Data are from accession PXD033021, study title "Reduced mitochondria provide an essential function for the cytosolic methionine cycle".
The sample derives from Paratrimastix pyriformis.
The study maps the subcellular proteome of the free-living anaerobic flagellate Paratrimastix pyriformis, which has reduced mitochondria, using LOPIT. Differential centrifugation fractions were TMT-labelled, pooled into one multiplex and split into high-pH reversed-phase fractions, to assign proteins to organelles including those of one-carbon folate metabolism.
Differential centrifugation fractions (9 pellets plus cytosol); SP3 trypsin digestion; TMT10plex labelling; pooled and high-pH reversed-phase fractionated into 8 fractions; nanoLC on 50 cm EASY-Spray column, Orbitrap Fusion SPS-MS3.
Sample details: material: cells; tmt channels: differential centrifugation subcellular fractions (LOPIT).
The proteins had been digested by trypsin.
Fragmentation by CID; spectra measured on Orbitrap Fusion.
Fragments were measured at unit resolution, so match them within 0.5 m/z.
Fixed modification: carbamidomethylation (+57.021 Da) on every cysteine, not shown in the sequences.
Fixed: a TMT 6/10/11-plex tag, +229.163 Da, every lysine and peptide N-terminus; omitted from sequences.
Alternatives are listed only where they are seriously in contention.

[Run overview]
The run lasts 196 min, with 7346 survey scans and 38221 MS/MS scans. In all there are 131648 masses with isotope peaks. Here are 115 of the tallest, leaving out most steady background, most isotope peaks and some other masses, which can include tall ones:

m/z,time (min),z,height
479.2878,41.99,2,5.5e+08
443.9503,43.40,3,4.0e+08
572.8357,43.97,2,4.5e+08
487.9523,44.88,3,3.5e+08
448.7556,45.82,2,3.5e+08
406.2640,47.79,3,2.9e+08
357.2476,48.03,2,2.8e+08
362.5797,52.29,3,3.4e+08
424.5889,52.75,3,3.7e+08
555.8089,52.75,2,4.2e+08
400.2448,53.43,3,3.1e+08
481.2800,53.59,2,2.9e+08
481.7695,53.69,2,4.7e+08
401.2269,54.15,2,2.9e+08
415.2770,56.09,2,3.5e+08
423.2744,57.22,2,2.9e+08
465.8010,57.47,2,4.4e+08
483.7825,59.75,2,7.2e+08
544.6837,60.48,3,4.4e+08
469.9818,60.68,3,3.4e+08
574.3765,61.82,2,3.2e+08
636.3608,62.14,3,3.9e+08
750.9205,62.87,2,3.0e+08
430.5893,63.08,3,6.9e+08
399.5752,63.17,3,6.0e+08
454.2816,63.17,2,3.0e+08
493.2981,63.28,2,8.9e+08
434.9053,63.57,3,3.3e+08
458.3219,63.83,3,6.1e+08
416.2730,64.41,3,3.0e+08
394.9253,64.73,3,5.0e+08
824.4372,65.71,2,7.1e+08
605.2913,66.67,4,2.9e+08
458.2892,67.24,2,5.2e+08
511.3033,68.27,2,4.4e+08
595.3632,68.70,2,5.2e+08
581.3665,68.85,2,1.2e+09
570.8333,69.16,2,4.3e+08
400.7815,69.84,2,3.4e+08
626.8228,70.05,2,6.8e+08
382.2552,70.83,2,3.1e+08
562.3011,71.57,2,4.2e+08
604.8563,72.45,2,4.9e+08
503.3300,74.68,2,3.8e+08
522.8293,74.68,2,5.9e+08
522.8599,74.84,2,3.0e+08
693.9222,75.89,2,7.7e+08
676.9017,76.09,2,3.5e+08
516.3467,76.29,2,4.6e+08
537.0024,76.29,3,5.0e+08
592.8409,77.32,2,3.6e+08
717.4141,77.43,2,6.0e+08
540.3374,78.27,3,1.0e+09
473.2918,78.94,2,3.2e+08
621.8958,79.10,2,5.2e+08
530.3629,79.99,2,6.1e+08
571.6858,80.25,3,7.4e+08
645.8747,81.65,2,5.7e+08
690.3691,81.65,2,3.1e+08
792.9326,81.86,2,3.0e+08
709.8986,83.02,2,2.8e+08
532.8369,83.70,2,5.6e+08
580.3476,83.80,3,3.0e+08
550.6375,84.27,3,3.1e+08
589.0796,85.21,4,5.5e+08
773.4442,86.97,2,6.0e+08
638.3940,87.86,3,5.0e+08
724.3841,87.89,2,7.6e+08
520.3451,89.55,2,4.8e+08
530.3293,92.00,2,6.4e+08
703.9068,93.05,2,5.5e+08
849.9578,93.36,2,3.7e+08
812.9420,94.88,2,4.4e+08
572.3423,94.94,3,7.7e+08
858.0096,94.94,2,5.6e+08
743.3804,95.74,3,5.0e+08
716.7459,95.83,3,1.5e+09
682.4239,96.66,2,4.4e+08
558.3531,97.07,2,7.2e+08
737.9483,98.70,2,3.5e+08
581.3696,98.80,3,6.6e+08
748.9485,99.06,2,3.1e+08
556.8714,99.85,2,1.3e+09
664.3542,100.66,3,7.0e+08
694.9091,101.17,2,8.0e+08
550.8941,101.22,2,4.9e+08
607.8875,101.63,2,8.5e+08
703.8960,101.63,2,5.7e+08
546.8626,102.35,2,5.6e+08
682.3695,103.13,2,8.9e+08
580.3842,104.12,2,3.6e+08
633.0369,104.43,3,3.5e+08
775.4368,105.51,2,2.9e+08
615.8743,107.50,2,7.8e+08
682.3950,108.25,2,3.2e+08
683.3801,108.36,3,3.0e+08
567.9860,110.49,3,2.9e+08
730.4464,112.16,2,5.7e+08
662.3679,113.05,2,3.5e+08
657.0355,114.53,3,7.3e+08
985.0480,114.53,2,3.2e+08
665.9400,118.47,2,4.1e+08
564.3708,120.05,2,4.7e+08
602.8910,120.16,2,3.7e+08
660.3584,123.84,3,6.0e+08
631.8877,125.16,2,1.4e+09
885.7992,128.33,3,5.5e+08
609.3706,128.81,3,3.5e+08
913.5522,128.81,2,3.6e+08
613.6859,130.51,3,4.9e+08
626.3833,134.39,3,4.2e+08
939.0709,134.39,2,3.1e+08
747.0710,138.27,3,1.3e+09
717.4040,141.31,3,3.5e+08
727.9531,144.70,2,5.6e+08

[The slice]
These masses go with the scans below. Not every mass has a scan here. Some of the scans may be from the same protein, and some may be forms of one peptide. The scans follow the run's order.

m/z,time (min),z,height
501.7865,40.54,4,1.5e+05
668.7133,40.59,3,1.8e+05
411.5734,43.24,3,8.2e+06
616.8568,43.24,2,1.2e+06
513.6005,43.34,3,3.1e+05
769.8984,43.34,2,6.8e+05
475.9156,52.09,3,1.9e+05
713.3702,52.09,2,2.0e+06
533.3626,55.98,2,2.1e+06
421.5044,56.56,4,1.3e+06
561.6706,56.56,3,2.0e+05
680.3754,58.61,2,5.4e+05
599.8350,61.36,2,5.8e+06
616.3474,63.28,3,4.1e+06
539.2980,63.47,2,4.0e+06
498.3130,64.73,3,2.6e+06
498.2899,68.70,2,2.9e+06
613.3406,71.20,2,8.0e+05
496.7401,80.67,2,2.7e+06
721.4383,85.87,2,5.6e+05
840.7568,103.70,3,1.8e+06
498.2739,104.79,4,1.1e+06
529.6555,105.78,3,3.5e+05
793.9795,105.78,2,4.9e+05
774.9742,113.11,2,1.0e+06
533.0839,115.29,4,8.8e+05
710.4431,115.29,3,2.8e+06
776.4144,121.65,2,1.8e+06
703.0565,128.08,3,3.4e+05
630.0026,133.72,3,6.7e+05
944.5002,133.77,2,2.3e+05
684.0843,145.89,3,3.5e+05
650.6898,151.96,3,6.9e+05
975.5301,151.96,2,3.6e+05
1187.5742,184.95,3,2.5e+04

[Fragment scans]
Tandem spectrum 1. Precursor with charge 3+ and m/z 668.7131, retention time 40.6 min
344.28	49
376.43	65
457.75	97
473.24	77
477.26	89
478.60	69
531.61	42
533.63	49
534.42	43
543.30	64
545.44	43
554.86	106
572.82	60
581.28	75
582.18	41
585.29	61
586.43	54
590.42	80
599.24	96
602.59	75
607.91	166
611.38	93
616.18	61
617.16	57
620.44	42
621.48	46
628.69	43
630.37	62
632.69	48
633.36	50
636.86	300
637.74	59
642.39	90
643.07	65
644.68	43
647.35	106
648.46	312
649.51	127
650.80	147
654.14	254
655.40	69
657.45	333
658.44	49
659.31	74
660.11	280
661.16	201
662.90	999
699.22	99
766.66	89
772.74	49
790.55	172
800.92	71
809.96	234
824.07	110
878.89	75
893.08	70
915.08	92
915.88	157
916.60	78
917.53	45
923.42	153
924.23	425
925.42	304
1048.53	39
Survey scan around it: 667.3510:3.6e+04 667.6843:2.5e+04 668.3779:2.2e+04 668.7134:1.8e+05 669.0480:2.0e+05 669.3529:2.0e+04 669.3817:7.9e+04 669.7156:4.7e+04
Fragment assignments: 376.43 -> y1, 477.26 -> y2, 590.42 -> y3, 607.91 -> b8^2, 660.11 -> y9^2, 662.90 -> p-H2O^3, 790.55 -> y5, 809.96 -> y12^2, 1048.53 -> y7
Leading candidate: RATQNREEEALTK (prob. 98%)

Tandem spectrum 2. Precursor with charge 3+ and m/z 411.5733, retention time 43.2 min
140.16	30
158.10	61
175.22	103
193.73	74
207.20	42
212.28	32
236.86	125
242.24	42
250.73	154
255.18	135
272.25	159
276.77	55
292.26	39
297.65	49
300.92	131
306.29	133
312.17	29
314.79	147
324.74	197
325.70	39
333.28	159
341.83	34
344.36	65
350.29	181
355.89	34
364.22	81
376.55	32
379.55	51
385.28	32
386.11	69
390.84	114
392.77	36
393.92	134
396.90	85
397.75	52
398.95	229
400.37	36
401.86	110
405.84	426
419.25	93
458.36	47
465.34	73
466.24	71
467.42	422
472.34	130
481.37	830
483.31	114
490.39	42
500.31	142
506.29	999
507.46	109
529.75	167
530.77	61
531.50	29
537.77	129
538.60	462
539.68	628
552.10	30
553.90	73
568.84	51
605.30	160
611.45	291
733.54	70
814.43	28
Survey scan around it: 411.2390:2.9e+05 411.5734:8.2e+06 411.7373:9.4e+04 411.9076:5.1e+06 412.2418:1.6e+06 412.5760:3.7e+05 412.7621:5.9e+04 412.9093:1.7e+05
Fragment assignments: 158.10 -> y1-NH3, 175.22 -> y1, 250.73 -> b2^2, 255.18 -> y2-NH3, 272.25 -> y2, 314.79 -> b3^2, 364.22 -> b4^2, 398.95 -> b5-H2O^2, 405.84 -> p-H2O^3, 419.25 -> y3, 472.34 -> a2 or b6-H2O^2, 481.37 -> b6^2, 483.31 -> b2-NH3, 500.31 -> b2, 506.29 -> y4, 507.46 -> y4 iso1, 529.75 -> b7^2, 605.30 -> y5, 611.45 -> b3-NH3, 733.54 -> y6, 814.43 -> b5
Leading candidate: RNQVSFPR (prob. 99%)

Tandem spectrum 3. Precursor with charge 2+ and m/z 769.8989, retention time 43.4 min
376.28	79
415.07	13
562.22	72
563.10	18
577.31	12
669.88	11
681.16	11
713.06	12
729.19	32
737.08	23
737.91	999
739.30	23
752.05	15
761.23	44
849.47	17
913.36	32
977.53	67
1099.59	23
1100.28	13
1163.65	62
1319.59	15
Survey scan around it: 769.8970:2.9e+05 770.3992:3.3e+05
Fragment assignments: 376.28 -> y1, 1163.65 -> b10
Leading candidate: ANM[Oxidation]GAATDADK (prob. 99%)

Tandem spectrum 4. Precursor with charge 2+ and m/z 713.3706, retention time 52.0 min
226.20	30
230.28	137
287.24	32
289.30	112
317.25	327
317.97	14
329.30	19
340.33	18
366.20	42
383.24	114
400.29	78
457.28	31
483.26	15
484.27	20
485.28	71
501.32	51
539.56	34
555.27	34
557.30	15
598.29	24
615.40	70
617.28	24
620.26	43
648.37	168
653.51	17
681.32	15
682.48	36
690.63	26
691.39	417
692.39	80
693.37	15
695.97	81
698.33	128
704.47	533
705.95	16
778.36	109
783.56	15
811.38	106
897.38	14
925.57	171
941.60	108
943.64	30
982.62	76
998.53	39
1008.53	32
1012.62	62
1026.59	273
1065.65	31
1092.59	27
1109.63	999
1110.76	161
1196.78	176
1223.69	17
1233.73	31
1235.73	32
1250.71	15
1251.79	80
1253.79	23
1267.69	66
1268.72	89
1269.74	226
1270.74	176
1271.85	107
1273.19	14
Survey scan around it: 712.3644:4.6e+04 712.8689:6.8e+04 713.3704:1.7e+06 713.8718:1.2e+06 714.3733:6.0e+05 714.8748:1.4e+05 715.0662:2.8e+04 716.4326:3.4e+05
Fragment assignments: 289.30 -> a1, 317.25 -> b1, 383.24 -> y3-NH3, 400.29 -> y3, 457.28 -> a3, 485.28 -> b3, 501.32 -> y4, 555.27 -> y9^2, 598.29 -> y5-NH3, 615.40 -> y5, 648.37 -> b4, 704.47 -> p-H2O^2, 778.36 -> y6, 811.38 -> b5, 925.57 -> b6, 941.60 -> y7, 998.53 -> a7, 1008.53 -> b7-H2O, 1012.62 -> y8, 1026.59 -> b7, 1092.59 -> y9-NH3, 1109.63 -> y9, 1110.76 -> y9 iso1, 1233.73 -> b9-H2O, 1251.79 -> b9
Leading candidate: SPAYYNTPQR (prob. 99%)

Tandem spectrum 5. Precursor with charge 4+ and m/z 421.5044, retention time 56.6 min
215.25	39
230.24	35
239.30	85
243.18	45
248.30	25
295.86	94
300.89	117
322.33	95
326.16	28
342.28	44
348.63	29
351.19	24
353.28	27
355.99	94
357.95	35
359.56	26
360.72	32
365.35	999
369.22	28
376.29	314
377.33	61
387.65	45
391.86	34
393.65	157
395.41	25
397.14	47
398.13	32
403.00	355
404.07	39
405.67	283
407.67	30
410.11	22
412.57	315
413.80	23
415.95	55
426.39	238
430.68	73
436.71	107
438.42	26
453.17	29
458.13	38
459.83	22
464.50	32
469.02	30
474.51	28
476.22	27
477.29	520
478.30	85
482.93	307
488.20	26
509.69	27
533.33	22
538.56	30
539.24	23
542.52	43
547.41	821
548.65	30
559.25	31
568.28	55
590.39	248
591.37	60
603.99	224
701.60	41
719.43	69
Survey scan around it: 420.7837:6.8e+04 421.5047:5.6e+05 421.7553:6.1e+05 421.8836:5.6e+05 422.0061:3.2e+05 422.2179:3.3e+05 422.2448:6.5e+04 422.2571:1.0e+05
Fragment assignments: 239.30 -> y2^2, 295.86 -> y3^2, 300.89 -> b3^2, 322.33 -> b6^3, 365.35 -> b7^3, 376.29 -> y1, 377.33 -> y1 iso1, 403.00 -> b8^3, 426.39 -> b5^2, 436.71 -> b9^3, 477.29 -> y2, 478.30 -> y2 iso1, 482.93 -> b6^2, 547.41 -> b7^2, 590.39 -> y3, 591.37 -> y3 iso1, 603.99 -> b8^2, 719.43 -> y4
Leading candidate: RVDNHIEITK (prob. 99%)

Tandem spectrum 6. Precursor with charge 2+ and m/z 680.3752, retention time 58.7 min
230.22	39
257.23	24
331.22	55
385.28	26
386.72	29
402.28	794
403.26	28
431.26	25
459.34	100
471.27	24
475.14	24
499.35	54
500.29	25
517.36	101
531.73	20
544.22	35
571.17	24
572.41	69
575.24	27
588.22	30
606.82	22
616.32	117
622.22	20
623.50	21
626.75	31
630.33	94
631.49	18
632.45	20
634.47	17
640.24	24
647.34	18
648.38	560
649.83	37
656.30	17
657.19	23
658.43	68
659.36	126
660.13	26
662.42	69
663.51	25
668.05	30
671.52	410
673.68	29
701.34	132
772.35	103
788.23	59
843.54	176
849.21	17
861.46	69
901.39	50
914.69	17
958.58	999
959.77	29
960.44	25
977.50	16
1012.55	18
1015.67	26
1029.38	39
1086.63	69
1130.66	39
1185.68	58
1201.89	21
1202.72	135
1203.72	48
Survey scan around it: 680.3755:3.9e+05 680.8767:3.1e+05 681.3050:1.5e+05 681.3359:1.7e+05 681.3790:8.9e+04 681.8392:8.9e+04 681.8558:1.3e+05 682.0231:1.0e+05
Fragment assignments: 257.23 -> y2-NH3, 331.22 -> b1, 385.28 -> y4-NH3, 402.28 -> y4, 403.26 -> y4 iso1, 431.26 -> a2, 459.34 -> b2, 499.35 -> y5-H2O, 517.36 -> y5, 572.41 -> b3, 659.36 -> y7, 671.52 -> p-H2O^2, 701.34 -> b4, 772.35 -> b5, 843.54 -> b6, 958.58 -> b7, 959.77 -> b7 iso1, 1012.55 -> y10-NH3, 1015.67 -> b8, 1086.63 -> b9, 1185.68 -> b10
Leading candidate: TQLEAAN[Deamidated]GAVR (prob. 99%)

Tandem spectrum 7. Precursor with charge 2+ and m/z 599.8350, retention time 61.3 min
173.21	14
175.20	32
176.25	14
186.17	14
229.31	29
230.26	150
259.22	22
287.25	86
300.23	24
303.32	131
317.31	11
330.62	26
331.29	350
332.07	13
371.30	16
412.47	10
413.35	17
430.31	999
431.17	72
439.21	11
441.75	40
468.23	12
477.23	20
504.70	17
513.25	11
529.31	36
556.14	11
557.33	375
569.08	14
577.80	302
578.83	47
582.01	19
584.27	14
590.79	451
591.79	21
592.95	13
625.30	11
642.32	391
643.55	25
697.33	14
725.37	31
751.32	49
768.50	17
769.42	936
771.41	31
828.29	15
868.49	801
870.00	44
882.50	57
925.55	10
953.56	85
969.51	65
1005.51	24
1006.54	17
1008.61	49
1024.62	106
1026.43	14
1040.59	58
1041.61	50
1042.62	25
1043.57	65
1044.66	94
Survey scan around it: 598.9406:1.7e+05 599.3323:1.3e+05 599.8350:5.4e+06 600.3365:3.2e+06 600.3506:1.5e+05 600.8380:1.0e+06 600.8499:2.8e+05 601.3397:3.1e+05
Fragment assignments: 175.20 -> y1, 229.31 -> y2-NH3, 300.23 -> y3-NH3, 303.32 -> a1, 331.29 -> b1, 430.31 -> y4, 431.17 -> y4 iso1, 529.31 -> a3, 557.33 -> b3, 590.79 -> p-H2O^2, 642.32 -> y6, 751.32 -> b5-H2O, 769.42 -> b5, 771.41 -> y7, 868.49 -> y8, 882.50 -> b6, 953.56 -> b7, 1024.62 -> b8
Leading candidate: TPEPDLAAR (prob. 99%)

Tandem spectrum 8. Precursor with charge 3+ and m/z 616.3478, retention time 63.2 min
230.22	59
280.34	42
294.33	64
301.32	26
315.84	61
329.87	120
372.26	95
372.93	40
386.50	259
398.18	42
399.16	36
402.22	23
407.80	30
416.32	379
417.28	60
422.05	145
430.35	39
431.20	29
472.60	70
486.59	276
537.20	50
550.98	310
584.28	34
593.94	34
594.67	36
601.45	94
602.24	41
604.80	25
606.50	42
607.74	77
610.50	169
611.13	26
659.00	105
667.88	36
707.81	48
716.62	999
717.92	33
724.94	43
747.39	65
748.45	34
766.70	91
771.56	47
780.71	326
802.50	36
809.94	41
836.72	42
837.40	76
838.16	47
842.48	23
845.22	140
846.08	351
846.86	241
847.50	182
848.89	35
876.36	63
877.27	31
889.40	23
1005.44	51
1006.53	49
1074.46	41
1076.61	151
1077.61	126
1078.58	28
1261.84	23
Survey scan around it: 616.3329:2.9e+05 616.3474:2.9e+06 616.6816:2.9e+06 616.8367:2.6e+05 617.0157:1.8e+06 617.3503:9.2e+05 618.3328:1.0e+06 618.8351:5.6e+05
Fragment assignments: 294.33 -> b1^2, 329.87 -> b2^2, 386.50 -> b3^2, 416.32 -> y3, 417.28 -> y3 iso1, 422.05 -> b4^2, 486.59 -> b5^2, 550.98 -> b6^2, 601.45 -> y5-NH3, 610.50 -> p-H2O^3, 659.00 -> b8^2, 716.62 -> b9^2, 747.39 -> y6, 748.45 -> y6 iso1, 771.56 -> b3, 780.71 -> b10^2, 842.48 -> b4, 876.36 -> y7, 877.27 -> y7 iso1, 1005.44 -> y8, 1076.61 -> y9, 1077.61 -> y9 iso1
Leading candidate: KALAEEESDQIR (prob. 99%)

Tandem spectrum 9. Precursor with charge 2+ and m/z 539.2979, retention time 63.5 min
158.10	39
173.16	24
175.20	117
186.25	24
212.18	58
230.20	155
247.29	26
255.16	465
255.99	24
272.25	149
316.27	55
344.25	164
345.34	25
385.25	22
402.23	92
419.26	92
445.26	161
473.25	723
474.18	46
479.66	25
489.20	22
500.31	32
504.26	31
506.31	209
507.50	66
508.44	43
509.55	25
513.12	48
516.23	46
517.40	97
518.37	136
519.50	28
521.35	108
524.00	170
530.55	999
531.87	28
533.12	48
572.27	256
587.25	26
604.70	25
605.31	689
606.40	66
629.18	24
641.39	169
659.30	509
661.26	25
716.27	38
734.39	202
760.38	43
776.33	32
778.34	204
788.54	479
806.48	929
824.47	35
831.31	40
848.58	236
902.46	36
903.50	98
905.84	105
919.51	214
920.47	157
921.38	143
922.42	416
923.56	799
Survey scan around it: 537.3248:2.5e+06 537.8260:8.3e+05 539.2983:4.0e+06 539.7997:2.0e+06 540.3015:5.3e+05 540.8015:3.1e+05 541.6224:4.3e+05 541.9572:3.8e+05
Compared with scan 2, the neutral mass is about 155.12 Da lighter. Recurring here: scan 2's y1, y2, y3, y4 and y5. Moved by the same mass: that scan's b5 to 659.30 (b4 here).
Fragment assignments: 158.10 -> y1-NH3, 175.20 -> y1, 255.16 -> y2-NH3, 272.25 -> y2, 316.27 -> a1, 344.25 -> b1, 402.23 -> y3-NH3, 419.26 -> y3, 445.26 -> a2, 473.25 -> b2, 474.18 -> b2 iso1, 489.20 -> y4-NH3, 506.31 -> y4, 507.50 -> y4 iso1, 530.55 -> p-H2O^2, 572.27 -> b3, 587.25 -> y5-H2O, 605.31 -> y5, 606.40 -> y5 iso1, 641.39 -> b4-H2O, 659.30 -> b4, 734.39 -> y6, 806.48 -> b5, 903.50 -> b6
Leading candidate: NQ[Deamidated]VSFPR (prob. 98%)

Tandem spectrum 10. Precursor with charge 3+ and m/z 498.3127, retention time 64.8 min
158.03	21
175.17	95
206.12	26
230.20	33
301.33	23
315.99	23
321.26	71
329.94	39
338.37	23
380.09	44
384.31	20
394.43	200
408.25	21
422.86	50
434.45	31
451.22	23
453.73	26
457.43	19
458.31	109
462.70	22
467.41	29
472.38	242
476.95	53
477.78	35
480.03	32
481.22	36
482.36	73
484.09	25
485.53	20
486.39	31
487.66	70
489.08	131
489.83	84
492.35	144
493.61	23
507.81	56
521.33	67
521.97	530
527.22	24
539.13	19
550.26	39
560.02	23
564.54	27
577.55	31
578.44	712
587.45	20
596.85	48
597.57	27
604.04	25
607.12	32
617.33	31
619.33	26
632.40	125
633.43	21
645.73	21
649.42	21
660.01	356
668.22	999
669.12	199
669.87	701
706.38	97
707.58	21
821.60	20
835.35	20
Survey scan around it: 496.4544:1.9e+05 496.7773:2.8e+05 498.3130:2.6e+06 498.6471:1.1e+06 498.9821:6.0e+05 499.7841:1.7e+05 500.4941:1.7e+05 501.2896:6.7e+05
Fragment assignments: 175.17 -> y1, 394.43 -> b3^2, 451.22 -> y3, 472.38 -> b5^2, 492.35 -> p-H2O^3, 521.97 -> b6^2, 550.26 -> y4, 578.44 -> b7^2, 596.85 -> y8^2, 632.40 -> y5-NH3, 633.43 -> y5-NH3 iso1, 649.42 -> y5, 660.01 -> b8^2, 706.38 -> y6, 707.58 -> y6 iso1, 835.35 -> y7
Leading candidate: AKEGVVLYR (prob. 99%)

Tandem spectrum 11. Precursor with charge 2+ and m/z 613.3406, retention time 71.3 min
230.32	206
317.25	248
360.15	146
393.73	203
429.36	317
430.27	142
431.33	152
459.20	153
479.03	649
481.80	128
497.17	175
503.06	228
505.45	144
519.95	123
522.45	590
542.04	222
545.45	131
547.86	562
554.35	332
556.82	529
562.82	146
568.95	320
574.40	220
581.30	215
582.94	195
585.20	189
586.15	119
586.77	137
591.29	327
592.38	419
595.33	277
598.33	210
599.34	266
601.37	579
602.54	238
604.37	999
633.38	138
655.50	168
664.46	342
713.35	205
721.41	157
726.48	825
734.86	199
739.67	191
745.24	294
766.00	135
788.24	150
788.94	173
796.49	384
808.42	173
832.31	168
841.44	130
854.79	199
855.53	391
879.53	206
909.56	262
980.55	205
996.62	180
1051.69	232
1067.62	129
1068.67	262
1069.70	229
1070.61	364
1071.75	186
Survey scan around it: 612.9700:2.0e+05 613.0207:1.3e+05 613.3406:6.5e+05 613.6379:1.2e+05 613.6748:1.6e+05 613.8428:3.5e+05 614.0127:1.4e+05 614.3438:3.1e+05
Fragment assignments: 317.25 -> b1, 505.45 -> y5, 574.40 -> b4, 604.37 -> p-H2O^2, 721.41 -> b5, 796.49 -> y8, 808.42 -> b6, 879.53 -> b7, 909.56 -> y9, 980.55 -> b8, 1051.69 -> b9
Leading candidate: SLGSFSATAR (prob. 98%)

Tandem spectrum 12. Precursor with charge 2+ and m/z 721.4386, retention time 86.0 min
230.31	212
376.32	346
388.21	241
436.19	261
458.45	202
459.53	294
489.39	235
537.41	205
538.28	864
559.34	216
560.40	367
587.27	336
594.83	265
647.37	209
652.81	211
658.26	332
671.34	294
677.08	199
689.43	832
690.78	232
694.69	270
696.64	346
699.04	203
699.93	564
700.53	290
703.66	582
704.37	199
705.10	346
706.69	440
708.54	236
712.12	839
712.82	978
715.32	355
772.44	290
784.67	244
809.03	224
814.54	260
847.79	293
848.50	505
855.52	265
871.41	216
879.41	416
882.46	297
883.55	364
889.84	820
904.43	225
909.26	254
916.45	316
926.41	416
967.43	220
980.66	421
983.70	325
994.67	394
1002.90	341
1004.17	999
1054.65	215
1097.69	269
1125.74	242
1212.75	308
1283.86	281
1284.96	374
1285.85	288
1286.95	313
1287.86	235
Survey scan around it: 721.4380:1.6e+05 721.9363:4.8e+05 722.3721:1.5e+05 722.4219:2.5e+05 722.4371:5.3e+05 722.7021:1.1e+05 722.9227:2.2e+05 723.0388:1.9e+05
Fragment assignments: 388.21 -> b2, 458.45 -> y4, 559.34 -> a4, 587.27 -> b4, 712.82 -> p-H2O^2, 715.32 -> b5, 814.54 -> b6, 855.52 -> y8, 871.41 -> b7, 967.43 -> b8-NH3, 983.70 -> y9, 1054.65 -> y10, 1097.69 -> b9, 1125.74 -> y11
Leading candidate: SAAQQVGILVAR (prob. 99%)

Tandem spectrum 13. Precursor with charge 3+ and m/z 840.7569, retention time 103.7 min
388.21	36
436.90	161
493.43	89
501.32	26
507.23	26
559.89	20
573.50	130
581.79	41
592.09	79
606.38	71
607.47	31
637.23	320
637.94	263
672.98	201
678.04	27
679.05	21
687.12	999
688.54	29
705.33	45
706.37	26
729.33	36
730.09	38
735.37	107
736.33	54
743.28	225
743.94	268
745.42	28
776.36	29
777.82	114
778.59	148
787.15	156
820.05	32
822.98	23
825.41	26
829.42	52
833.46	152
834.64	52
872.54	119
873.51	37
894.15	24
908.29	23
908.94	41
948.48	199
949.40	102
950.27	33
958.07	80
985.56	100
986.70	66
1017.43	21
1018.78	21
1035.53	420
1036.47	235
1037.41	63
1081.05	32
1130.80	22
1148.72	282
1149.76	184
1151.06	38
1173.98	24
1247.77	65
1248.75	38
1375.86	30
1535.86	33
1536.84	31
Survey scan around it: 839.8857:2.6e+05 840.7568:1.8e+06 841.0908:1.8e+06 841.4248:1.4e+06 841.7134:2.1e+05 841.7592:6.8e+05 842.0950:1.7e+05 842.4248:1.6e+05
Fragment assignments: 436.90 -> b5^2, 493.43 -> b6^2, 507.23 -> b2, 573.50 -> b7^2, 637.23 -> b8^2, 687.12 -> b9^2, 688.54 -> y13^2, 705.33 -> y6, 706.37 -> y6 iso1, 735.37 -> b4, 736.33 -> b4 iso1, 743.28 -> b10^2, 776.36 -> y7, 787.15 -> b11^2, 833.46 -> y8, 834.64 -> y8 iso1, 872.54 -> b5, 873.51 -> b5 iso1, 948.48 -> y9, 949.40 -> y9 iso1, 985.56 -> b6, 986.70 -> b6 iso1, 1035.53 -> y10, 1036.47 -> y10 iso1, 1148.72 -> y11, 1149.76 -> y11 iso1, 1247.77 -> y12, 1248.75 -> y12 iso1, 1375.86 -> y13, 1535.86 -> y14, 1536.84 -> y14 iso1
Leading candidate: YNVEHICQVISN[Deamidated]GAVNMSVR (prob. 90%); YNVEHICQVISNGAVN[Deamidated]MSVR (prob. 5%)
The doubt is over which residue is modified.

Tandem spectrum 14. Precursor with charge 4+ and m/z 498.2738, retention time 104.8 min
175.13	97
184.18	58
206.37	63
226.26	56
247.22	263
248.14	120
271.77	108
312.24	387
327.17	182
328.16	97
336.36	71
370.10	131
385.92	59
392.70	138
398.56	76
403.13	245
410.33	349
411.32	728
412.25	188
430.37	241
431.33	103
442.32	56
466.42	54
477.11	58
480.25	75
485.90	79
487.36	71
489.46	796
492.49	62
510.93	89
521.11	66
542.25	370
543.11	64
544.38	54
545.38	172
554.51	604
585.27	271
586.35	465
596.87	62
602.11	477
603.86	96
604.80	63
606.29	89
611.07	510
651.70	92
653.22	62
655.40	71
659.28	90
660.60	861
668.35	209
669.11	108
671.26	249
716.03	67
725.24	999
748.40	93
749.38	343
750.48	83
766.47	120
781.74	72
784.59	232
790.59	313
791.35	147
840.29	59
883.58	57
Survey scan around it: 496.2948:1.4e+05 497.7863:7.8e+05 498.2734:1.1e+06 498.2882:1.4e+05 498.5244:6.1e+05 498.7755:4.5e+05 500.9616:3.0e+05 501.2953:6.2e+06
Fragment assignments: 175.13 -> y1, 206.37 -> y3^2, 271.77 -> y4^2, 312.24 -> y2, 336.36 -> y5^2, 370.10 -> y9^3, 385.92 -> y6^2, 403.13 -> y10^3, 411.32 -> y3, 412.25 -> y3 iso1, 430.37 -> b2, 485.90 -> y8^2, 510.93 -> b7^2, 542.25 -> y4, 543.11 -> y4 iso1, 545.38 -> b8-H2O^2 or y9-H2O^2, 554.51 -> y9^2 or b8^2, 602.11 -> b9-H2O^2, 603.86 -> y10^2, 606.29 -> b14^3, 611.07 -> b9^2, 655.40 -> b4, 660.60 -> b10^2, 668.35 -> y11^2, 671.26 -> y5, 725.24 -> b11^2, 766.47 -> b5-H2O, 784.59 -> b5, 790.59 -> b12^2, 840.29 -> b13^2
Leading candidate: ISPQEVHSLVEMVHR (prob. 99%)

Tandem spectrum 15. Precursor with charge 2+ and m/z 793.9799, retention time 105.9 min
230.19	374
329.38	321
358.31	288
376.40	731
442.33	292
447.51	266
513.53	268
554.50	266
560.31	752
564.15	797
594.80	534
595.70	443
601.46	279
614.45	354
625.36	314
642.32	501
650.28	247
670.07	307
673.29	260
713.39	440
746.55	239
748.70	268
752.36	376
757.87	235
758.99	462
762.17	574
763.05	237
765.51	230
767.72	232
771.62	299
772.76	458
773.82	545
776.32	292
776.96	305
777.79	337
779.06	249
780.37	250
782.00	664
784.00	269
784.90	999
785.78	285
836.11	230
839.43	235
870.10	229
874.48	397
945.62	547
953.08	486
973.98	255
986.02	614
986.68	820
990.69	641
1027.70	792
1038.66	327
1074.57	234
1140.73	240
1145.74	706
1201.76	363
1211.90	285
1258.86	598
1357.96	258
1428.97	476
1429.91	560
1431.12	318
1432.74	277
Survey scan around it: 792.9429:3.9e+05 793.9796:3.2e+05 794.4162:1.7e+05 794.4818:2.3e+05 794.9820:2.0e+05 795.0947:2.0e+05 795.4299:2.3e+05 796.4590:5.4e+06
Fragment assignments: 329.38 -> b1, 358.31 -> y1-H2O, 376.40 -> y1, 442.33 -> b2, 447.51 -> y2, 513.53 -> b3, 560.31 -> y3, 642.32 -> b4, 713.39 -> b5, 784.90 -> p-H2O^2, 874.48 -> y6, 945.62 -> y7, 1027.70 -> b8, 1074.57 -> y8, 1140.73 -> b9, 1145.74 -> y9, 1211.90 -> b10, 1258.86 -> y10
Leading candidate: VIAEAAQDLAK (prob. 99%)

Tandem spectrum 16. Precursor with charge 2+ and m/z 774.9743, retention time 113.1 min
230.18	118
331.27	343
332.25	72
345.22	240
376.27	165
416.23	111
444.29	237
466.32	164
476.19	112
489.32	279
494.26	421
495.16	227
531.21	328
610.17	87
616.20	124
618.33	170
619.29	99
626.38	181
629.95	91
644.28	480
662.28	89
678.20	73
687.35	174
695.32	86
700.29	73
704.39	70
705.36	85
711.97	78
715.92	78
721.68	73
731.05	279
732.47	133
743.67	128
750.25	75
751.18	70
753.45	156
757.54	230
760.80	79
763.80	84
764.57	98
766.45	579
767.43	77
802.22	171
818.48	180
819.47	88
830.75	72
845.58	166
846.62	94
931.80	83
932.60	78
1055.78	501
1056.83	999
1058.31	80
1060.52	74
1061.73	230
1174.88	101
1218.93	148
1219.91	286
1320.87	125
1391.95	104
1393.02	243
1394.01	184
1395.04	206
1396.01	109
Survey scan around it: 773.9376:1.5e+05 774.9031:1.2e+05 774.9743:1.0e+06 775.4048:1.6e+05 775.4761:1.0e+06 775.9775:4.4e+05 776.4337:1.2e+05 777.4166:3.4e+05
Fragment assignments: 331.27 -> b1, 376.27 -> y1, 466.32 -> a2, 476.19 -> b2-H2O, 489.32 -> y2, 494.26 -> b2, 610.17 -> y8^2, 618.33 -> y3, 704.39 -> b4, 818.48 -> b5, 819.47 -> b5 iso1, 845.58 -> y5, 846.62 -> y5 iso1, 1055.78 -> y7, 1060.52 -> b7, 1218.93 -> y8
Leading candidate: TYPINIELK (prob. 99%)

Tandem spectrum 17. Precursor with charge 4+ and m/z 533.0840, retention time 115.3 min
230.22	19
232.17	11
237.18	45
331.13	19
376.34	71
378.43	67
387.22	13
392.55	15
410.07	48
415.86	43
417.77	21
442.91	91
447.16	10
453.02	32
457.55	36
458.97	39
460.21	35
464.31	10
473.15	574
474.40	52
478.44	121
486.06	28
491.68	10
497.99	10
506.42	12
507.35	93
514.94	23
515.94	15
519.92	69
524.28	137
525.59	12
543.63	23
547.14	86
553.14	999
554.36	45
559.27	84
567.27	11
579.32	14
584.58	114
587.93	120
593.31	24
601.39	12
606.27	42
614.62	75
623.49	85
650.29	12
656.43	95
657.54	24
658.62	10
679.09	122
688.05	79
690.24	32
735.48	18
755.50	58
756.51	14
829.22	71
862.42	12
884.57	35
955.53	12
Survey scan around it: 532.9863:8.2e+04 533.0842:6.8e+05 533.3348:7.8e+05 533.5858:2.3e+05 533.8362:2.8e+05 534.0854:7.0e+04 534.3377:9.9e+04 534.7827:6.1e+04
Fragment assignments: 237.18 -> y2^2, 376.34 -> y1, 442.91 -> b6^2, 473.15 -> y2, 478.44 -> b7^2, 519.92 -> b8-H2O^2, 584.58 -> b9-H2O^2, 587.93 -> y6^2, 593.31 -> b9^2, 623.49 -> y7^2, 656.43 -> b4, 657.54 -> b4 iso1, 679.09 -> y8-H2O^2, 688.05 -> y8^2, 755.50 -> b5, 756.51 -> b5 iso1, 884.57 -> b6
Leading candidate: LLSLVEATENKPK (prob. 99%)

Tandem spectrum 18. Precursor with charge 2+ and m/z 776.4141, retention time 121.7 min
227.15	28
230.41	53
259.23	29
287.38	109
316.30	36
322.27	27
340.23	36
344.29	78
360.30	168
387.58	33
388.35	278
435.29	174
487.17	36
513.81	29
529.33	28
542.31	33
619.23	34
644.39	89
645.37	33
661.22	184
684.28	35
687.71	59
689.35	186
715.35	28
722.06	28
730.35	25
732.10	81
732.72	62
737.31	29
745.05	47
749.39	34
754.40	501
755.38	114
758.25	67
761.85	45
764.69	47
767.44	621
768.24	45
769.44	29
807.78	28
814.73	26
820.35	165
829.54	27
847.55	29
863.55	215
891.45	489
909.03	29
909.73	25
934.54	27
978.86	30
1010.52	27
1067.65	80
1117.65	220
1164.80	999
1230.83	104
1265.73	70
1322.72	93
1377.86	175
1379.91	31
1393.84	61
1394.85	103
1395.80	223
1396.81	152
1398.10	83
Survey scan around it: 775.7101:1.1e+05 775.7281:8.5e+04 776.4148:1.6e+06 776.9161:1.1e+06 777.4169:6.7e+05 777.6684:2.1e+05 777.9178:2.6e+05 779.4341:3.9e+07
Fragment assignments: 259.23 -> a1, 287.38 -> b1, 322.27 -> y2, 360.30 -> a2, 388.35 -> b2, 435.29 -> y3, 542.31 -> b4, 644.39 -> y5-NH3, 645.37 -> y5-NH3 iso1, 661.22 -> y5, 689.35 -> b5, 767.44 -> p-H2O^2, 820.35 -> b6, 863.55 -> y7, 891.45 -> b7, 1010.52 -> y8, 1067.65 -> y9, 1117.65 -> b9, 1164.80 -> y10, 1230.83 -> b10, 1265.73 -> y11, 1377.86 -> b11
Leading candidate: GTPGFMAPELFR (prob. 99%)

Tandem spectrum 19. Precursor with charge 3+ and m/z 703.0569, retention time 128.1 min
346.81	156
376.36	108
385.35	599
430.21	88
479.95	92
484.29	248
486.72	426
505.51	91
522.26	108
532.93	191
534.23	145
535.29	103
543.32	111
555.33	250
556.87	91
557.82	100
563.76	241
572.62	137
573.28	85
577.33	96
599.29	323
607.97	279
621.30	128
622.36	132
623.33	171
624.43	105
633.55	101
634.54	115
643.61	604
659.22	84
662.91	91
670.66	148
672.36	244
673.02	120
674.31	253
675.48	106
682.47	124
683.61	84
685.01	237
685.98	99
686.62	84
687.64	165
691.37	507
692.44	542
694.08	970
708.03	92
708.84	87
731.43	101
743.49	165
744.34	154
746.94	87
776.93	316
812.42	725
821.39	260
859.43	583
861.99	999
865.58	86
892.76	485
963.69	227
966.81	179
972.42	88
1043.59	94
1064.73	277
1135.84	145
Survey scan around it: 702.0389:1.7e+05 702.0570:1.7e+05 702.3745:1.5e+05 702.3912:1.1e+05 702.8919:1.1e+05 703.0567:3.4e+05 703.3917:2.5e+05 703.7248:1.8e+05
Fragment assignments: 346.81 -> y6^2, 385.35 -> y3, 484.29 -> y4, 532.93 -> y10^2, 543.32 -> b3, 555.33 -> y5, 599.29 -> b10-H2O^2, 643.61 -> b11^2, 674.31 -> b4, 675.48 -> b4 iso1, 692.44 -> y6, 731.43 -> b5, 776.93 -> b13^2, 812.42 -> b14^2, 821.39 -> y7, 859.43 -> b6, 861.99 -> b15^2, 892.76 -> y8, 963.69 -> y9, 972.42 -> b7, 1043.59 -> b8, 1064.73 -> y10
Leading candidate: LEAMGQLATAAEHAVPIR (prob. 99%)

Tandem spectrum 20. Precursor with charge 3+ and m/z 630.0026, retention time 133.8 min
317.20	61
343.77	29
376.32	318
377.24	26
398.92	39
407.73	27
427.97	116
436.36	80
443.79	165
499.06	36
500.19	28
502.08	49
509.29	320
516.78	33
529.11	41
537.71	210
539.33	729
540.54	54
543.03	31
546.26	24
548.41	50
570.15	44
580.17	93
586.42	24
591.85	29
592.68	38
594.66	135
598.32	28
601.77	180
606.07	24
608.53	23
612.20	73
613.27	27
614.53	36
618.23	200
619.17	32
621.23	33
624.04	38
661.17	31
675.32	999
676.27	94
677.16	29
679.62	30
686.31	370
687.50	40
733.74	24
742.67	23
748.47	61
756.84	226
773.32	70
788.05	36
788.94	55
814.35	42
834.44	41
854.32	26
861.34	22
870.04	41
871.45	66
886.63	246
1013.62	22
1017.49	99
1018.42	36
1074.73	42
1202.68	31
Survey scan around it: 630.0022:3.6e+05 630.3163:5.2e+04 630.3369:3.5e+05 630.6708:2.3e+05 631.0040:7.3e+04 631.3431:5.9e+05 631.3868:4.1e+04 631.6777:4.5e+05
Fragment assignments: 376.32 -> y1, 377.24 -> y1 iso1, 407.73 -> y4^2, 443.79 -> b6^2, 509.29 -> b7^2, 537.71 -> b8^2, 539.33 -> y2, 601.77 -> b9^2, 675.32 -> b10^2, 686.31 -> y3, 687.50 -> y3 iso1, 773.32 -> b5, 814.35 -> y4, 871.45 -> y5, 886.63 -> b6, 1017.49 -> b7, 1018.42 -> b7 iso1, 1202.68 -> b9
Leading candidate: EAVEDLMGQFYK (prob. 99%)

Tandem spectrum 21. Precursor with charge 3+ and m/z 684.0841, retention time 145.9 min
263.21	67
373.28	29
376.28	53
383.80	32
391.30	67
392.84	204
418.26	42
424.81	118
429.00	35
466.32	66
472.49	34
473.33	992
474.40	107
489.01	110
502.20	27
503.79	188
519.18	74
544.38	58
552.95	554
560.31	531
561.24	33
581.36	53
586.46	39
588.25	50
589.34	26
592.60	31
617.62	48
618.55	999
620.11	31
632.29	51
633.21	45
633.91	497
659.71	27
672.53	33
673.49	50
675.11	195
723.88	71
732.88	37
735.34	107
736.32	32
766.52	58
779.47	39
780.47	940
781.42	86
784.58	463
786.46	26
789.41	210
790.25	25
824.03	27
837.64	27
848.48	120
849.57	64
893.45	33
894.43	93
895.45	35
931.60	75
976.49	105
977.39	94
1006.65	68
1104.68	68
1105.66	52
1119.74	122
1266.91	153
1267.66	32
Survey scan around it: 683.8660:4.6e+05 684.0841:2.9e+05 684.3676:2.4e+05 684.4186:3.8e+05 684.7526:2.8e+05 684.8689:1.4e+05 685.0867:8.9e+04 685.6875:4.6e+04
Fragment assignments: 376.28 -> y1, 392.84 -> y5^2, 466.32 -> y6^2, 473.33 -> y2, 474.40 -> y2 iso1, 503.79 -> b7^2, 560.31 -> b8^2, 586.46 -> y3, 633.91 -> b9^2, 673.49 -> b10-H2O^2, 766.52 -> y5-H2O, 780.47 -> b12-H2O^2, 784.58 -> y5, 789.41 -> b12^2, 893.45 -> b6, 931.60 -> y6, 1006.65 -> b7, 1119.74 -> b8, 1266.91 -> b9
Leading candidate: ALQTSYIIFPTLPK (prob. 99%)

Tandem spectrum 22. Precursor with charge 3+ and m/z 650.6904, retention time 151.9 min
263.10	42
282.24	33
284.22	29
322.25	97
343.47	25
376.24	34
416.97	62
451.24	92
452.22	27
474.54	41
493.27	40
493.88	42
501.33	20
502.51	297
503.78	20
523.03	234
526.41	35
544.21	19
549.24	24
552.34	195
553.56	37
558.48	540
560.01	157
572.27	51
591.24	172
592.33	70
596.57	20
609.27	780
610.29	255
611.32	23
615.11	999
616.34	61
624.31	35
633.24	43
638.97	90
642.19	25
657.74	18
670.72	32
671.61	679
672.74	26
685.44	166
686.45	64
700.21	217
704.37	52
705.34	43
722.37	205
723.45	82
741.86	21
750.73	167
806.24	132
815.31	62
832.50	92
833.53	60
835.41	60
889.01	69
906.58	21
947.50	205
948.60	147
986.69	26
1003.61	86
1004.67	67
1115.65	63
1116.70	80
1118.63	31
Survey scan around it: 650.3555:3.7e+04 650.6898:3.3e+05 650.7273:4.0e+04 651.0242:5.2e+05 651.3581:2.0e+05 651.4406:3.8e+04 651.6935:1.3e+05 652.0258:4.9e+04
Fragment assignments: 322.25 -> y2, 451.24 -> y3, 452.22 -> y3 iso1, 501.33 -> b3, 502.51 -> y9^2, 523.03 -> b8^2, 552.34 -> y4, 558.48 -> b9^2, 560.01 -> y10^2, 572.27 -> b4, 591.24 -> y5-H2O, 609.27 -> y5, 610.29 -> y5 iso1, 615.11 -> b10^2, 671.61 -> b11^2, 685.44 -> b5, 686.45 -> b5 iso1, 700.21 -> b12^2, 704.37 -> y6-H2O, 722.37 -> y6, 723.45 -> y6 iso1, 750.73 -> b13^2, 806.24 -> b14-H2O^2, 832.50 -> b6, 833.53 -> b6 iso1, 835.41 -> y7, 906.58 -> y8, 947.50 -> b7, 948.60 -> b7 iso1, 1003.61 -> y9, 1004.67 -> y9 iso1, 1115.65 -> b9, 1118.63 -> y10
Leading candidate: AAEALFDPALLGTEFR (prob. 99%)

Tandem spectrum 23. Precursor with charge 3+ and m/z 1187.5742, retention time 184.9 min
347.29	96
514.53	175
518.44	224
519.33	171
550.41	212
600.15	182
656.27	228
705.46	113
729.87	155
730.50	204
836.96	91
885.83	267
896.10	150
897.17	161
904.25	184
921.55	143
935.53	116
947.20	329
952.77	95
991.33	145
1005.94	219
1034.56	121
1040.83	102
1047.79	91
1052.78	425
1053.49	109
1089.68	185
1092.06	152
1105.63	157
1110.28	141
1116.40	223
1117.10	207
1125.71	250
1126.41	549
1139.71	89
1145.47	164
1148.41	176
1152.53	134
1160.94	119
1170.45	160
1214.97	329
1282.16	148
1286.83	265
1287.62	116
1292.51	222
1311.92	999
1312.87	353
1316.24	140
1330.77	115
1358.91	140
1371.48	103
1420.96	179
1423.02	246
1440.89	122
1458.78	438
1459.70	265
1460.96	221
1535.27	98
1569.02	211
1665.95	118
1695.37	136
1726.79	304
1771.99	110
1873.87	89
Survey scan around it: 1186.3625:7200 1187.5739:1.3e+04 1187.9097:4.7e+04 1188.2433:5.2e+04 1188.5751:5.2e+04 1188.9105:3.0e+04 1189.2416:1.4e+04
Fragment assignments: no assignments
Leading candidate: unidentified

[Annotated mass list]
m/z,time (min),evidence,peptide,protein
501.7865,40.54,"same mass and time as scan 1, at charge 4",RATQNREEEALTK,Clathrin light chain (A0ABQ8UPM2)
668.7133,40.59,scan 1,RATQNREEEALTK,Clathrin light chain (A0ABQ8UPM2)
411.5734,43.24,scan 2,RNQVSFPR,Ribosomal protein L15 (A0ABQ8UDB3)
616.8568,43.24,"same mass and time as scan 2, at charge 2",RNQVSFPR,Ribosomal protein L15 (A0ABQ8UDB3)
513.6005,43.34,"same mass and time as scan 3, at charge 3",ANM[Oxidation]GAATDADK,Glutathione S-transferase (A0ABQ8UN82)
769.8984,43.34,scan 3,ANM[Oxidation]GAATDADK,Glutathione S-transferase (A0ABQ8UN82)
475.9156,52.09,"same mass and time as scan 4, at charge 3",SPAYYNTPQR,non-specific serine/threonine protein kinase (A0ABQ8U487)
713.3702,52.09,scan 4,SPAYYNTPQR,non-specific serine/threonine protein kinase (A0ABQ8U487)
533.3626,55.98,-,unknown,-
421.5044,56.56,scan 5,RVDNHIEITK,TOG domain-containing protein (A0ABQ8UMK6)
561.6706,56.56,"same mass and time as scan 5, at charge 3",RVDNHIEITK,TOG domain-containing protein (A0ABQ8UMK6)
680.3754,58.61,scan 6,TQLEAAN[Deamidated]GAVR,Glutathione S-transferase (A0ABQ8UN82)
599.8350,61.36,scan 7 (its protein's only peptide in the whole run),TPEPDLAAR,Protein ZIP4 homolog (A0ABQ8ULQ6) (rests on one peptide)
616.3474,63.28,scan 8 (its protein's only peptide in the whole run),KALAEEESDQIR,Stress-induced-phosphoprotein 1 (A0ABQ8UND4) (rests on one peptide)
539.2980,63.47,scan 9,NQ[Deamidated]VSFPR,Ribosomal protein L15 (A0ABQ8UDB3)
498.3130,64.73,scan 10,AKEGVVLYR,Ribosomal protein L15 (A0ABQ8UDB3)
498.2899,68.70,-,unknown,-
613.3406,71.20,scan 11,SLGSFSATAR,histidine kinase (A0ABQ8UBC0)
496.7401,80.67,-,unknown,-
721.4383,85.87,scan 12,SAAQQVGILVAR,TOG domain-containing protein (A0ABQ8UMK6)
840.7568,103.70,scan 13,YNVEHICQVISN[Deamidated]GAVNMSVR (site uncertain),Spore coat protein (A0ABQ8UNJ7)
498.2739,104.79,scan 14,ISPQEVHSLVEMVHR,Spore coat protein (A0ABQ8UNJ7)
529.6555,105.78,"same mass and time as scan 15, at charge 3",VIAEAAQDLAK,Clathrin light chain (A0ABQ8UPM2)
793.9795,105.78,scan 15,VIAEAAQDLAK,Clathrin light chain (A0ABQ8UPM2)
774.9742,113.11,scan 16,TYPINIELK,histidine kinase (A0ABQ8UBC0)
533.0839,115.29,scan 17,LLSLVEATENKPK,non-specific serine/threonine protein kinase (A0ABQ8U487)
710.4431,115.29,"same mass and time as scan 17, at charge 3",LLSLVEATENKPK,non-specific serine/threonine protein kinase (A0ABQ8U487)
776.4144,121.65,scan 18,GTPGFMAPELFR,non-specific serine/threonine protein kinase (A0ABQ8U487)
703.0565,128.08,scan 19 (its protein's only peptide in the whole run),LEAMGQLATAAEHAVPIR,Cilia- and flagella-associated protein 46 (A0ABQ8UUN6) (rests on one peptide)
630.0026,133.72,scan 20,EAVEDLMGQFYK,Glutathione S-transferase (A0ABQ8UN82)
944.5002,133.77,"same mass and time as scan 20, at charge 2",EAVEDLMGQFYK,Glutathione S-transferase (A0ABQ8UN82)
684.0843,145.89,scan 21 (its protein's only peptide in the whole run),ALQTSYIIFPTLPK,Histidine phosphatase superfamily (A0ABQ8UAJ8) (rests on one peptide)
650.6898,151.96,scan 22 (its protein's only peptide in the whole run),AAEALFDPALLGTEFR,Actin (A0ABQ8UHA1) (rests on one peptide)
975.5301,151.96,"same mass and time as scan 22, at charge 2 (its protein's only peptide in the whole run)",AAEALFDPALLGTEFR,Actin (A0ABQ8UHA1) (rests on one peptide)
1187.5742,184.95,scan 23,unknown,-

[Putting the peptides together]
- Scans 1 and 15: 2 peptides of Clathrin light chain (PAPYR_3623, A0ABQ8UPM2). These scans cover residues 64-74 and 86-98 of its 145 residues.
- Scans 2, 9 and 10: 3 peptides of Ribosomal protein L15 (PAPYR_7334, A0ABQ8UDB3). These scans cover residues 55-63 and 193-200 of its 202 residues.
- Scans 3, 6 and 20: 3 peptides of Glutathione S-transferase (PAPYR_4971, A0ABQ8UN82). These scans cover residues 3-13 and 463-485 of its 565 residues.
- Scans 4, 17 and 18: 3 peptides of non-specific serine/threonine protein kinase (PAPYR_11233, A0ABQ8U487). These scans cover residues 453-464, 551-563 and 747-756 of its 761 residues.
- Scans 5 and 12: 2 peptides of TOG domain-containing protein (PAPYR_4456, A0ABQ8UMK6). These scans cover residues 64-73 and 1770-1781 of its 2356 residues.
- Scans 11 and 16: 2 peptides of histidine kinase (PAPYR_10572, A0ABQ8UBC0). These scans cover residues 15-23 and 75-84 of its 371 residues.
- Scans 13 and 14: 2 peptides of Spore coat protein (PAPYR_2986, A0ABQ8UNJ7). These scans cover residues 164-178 and 232-251 of its 260 residues.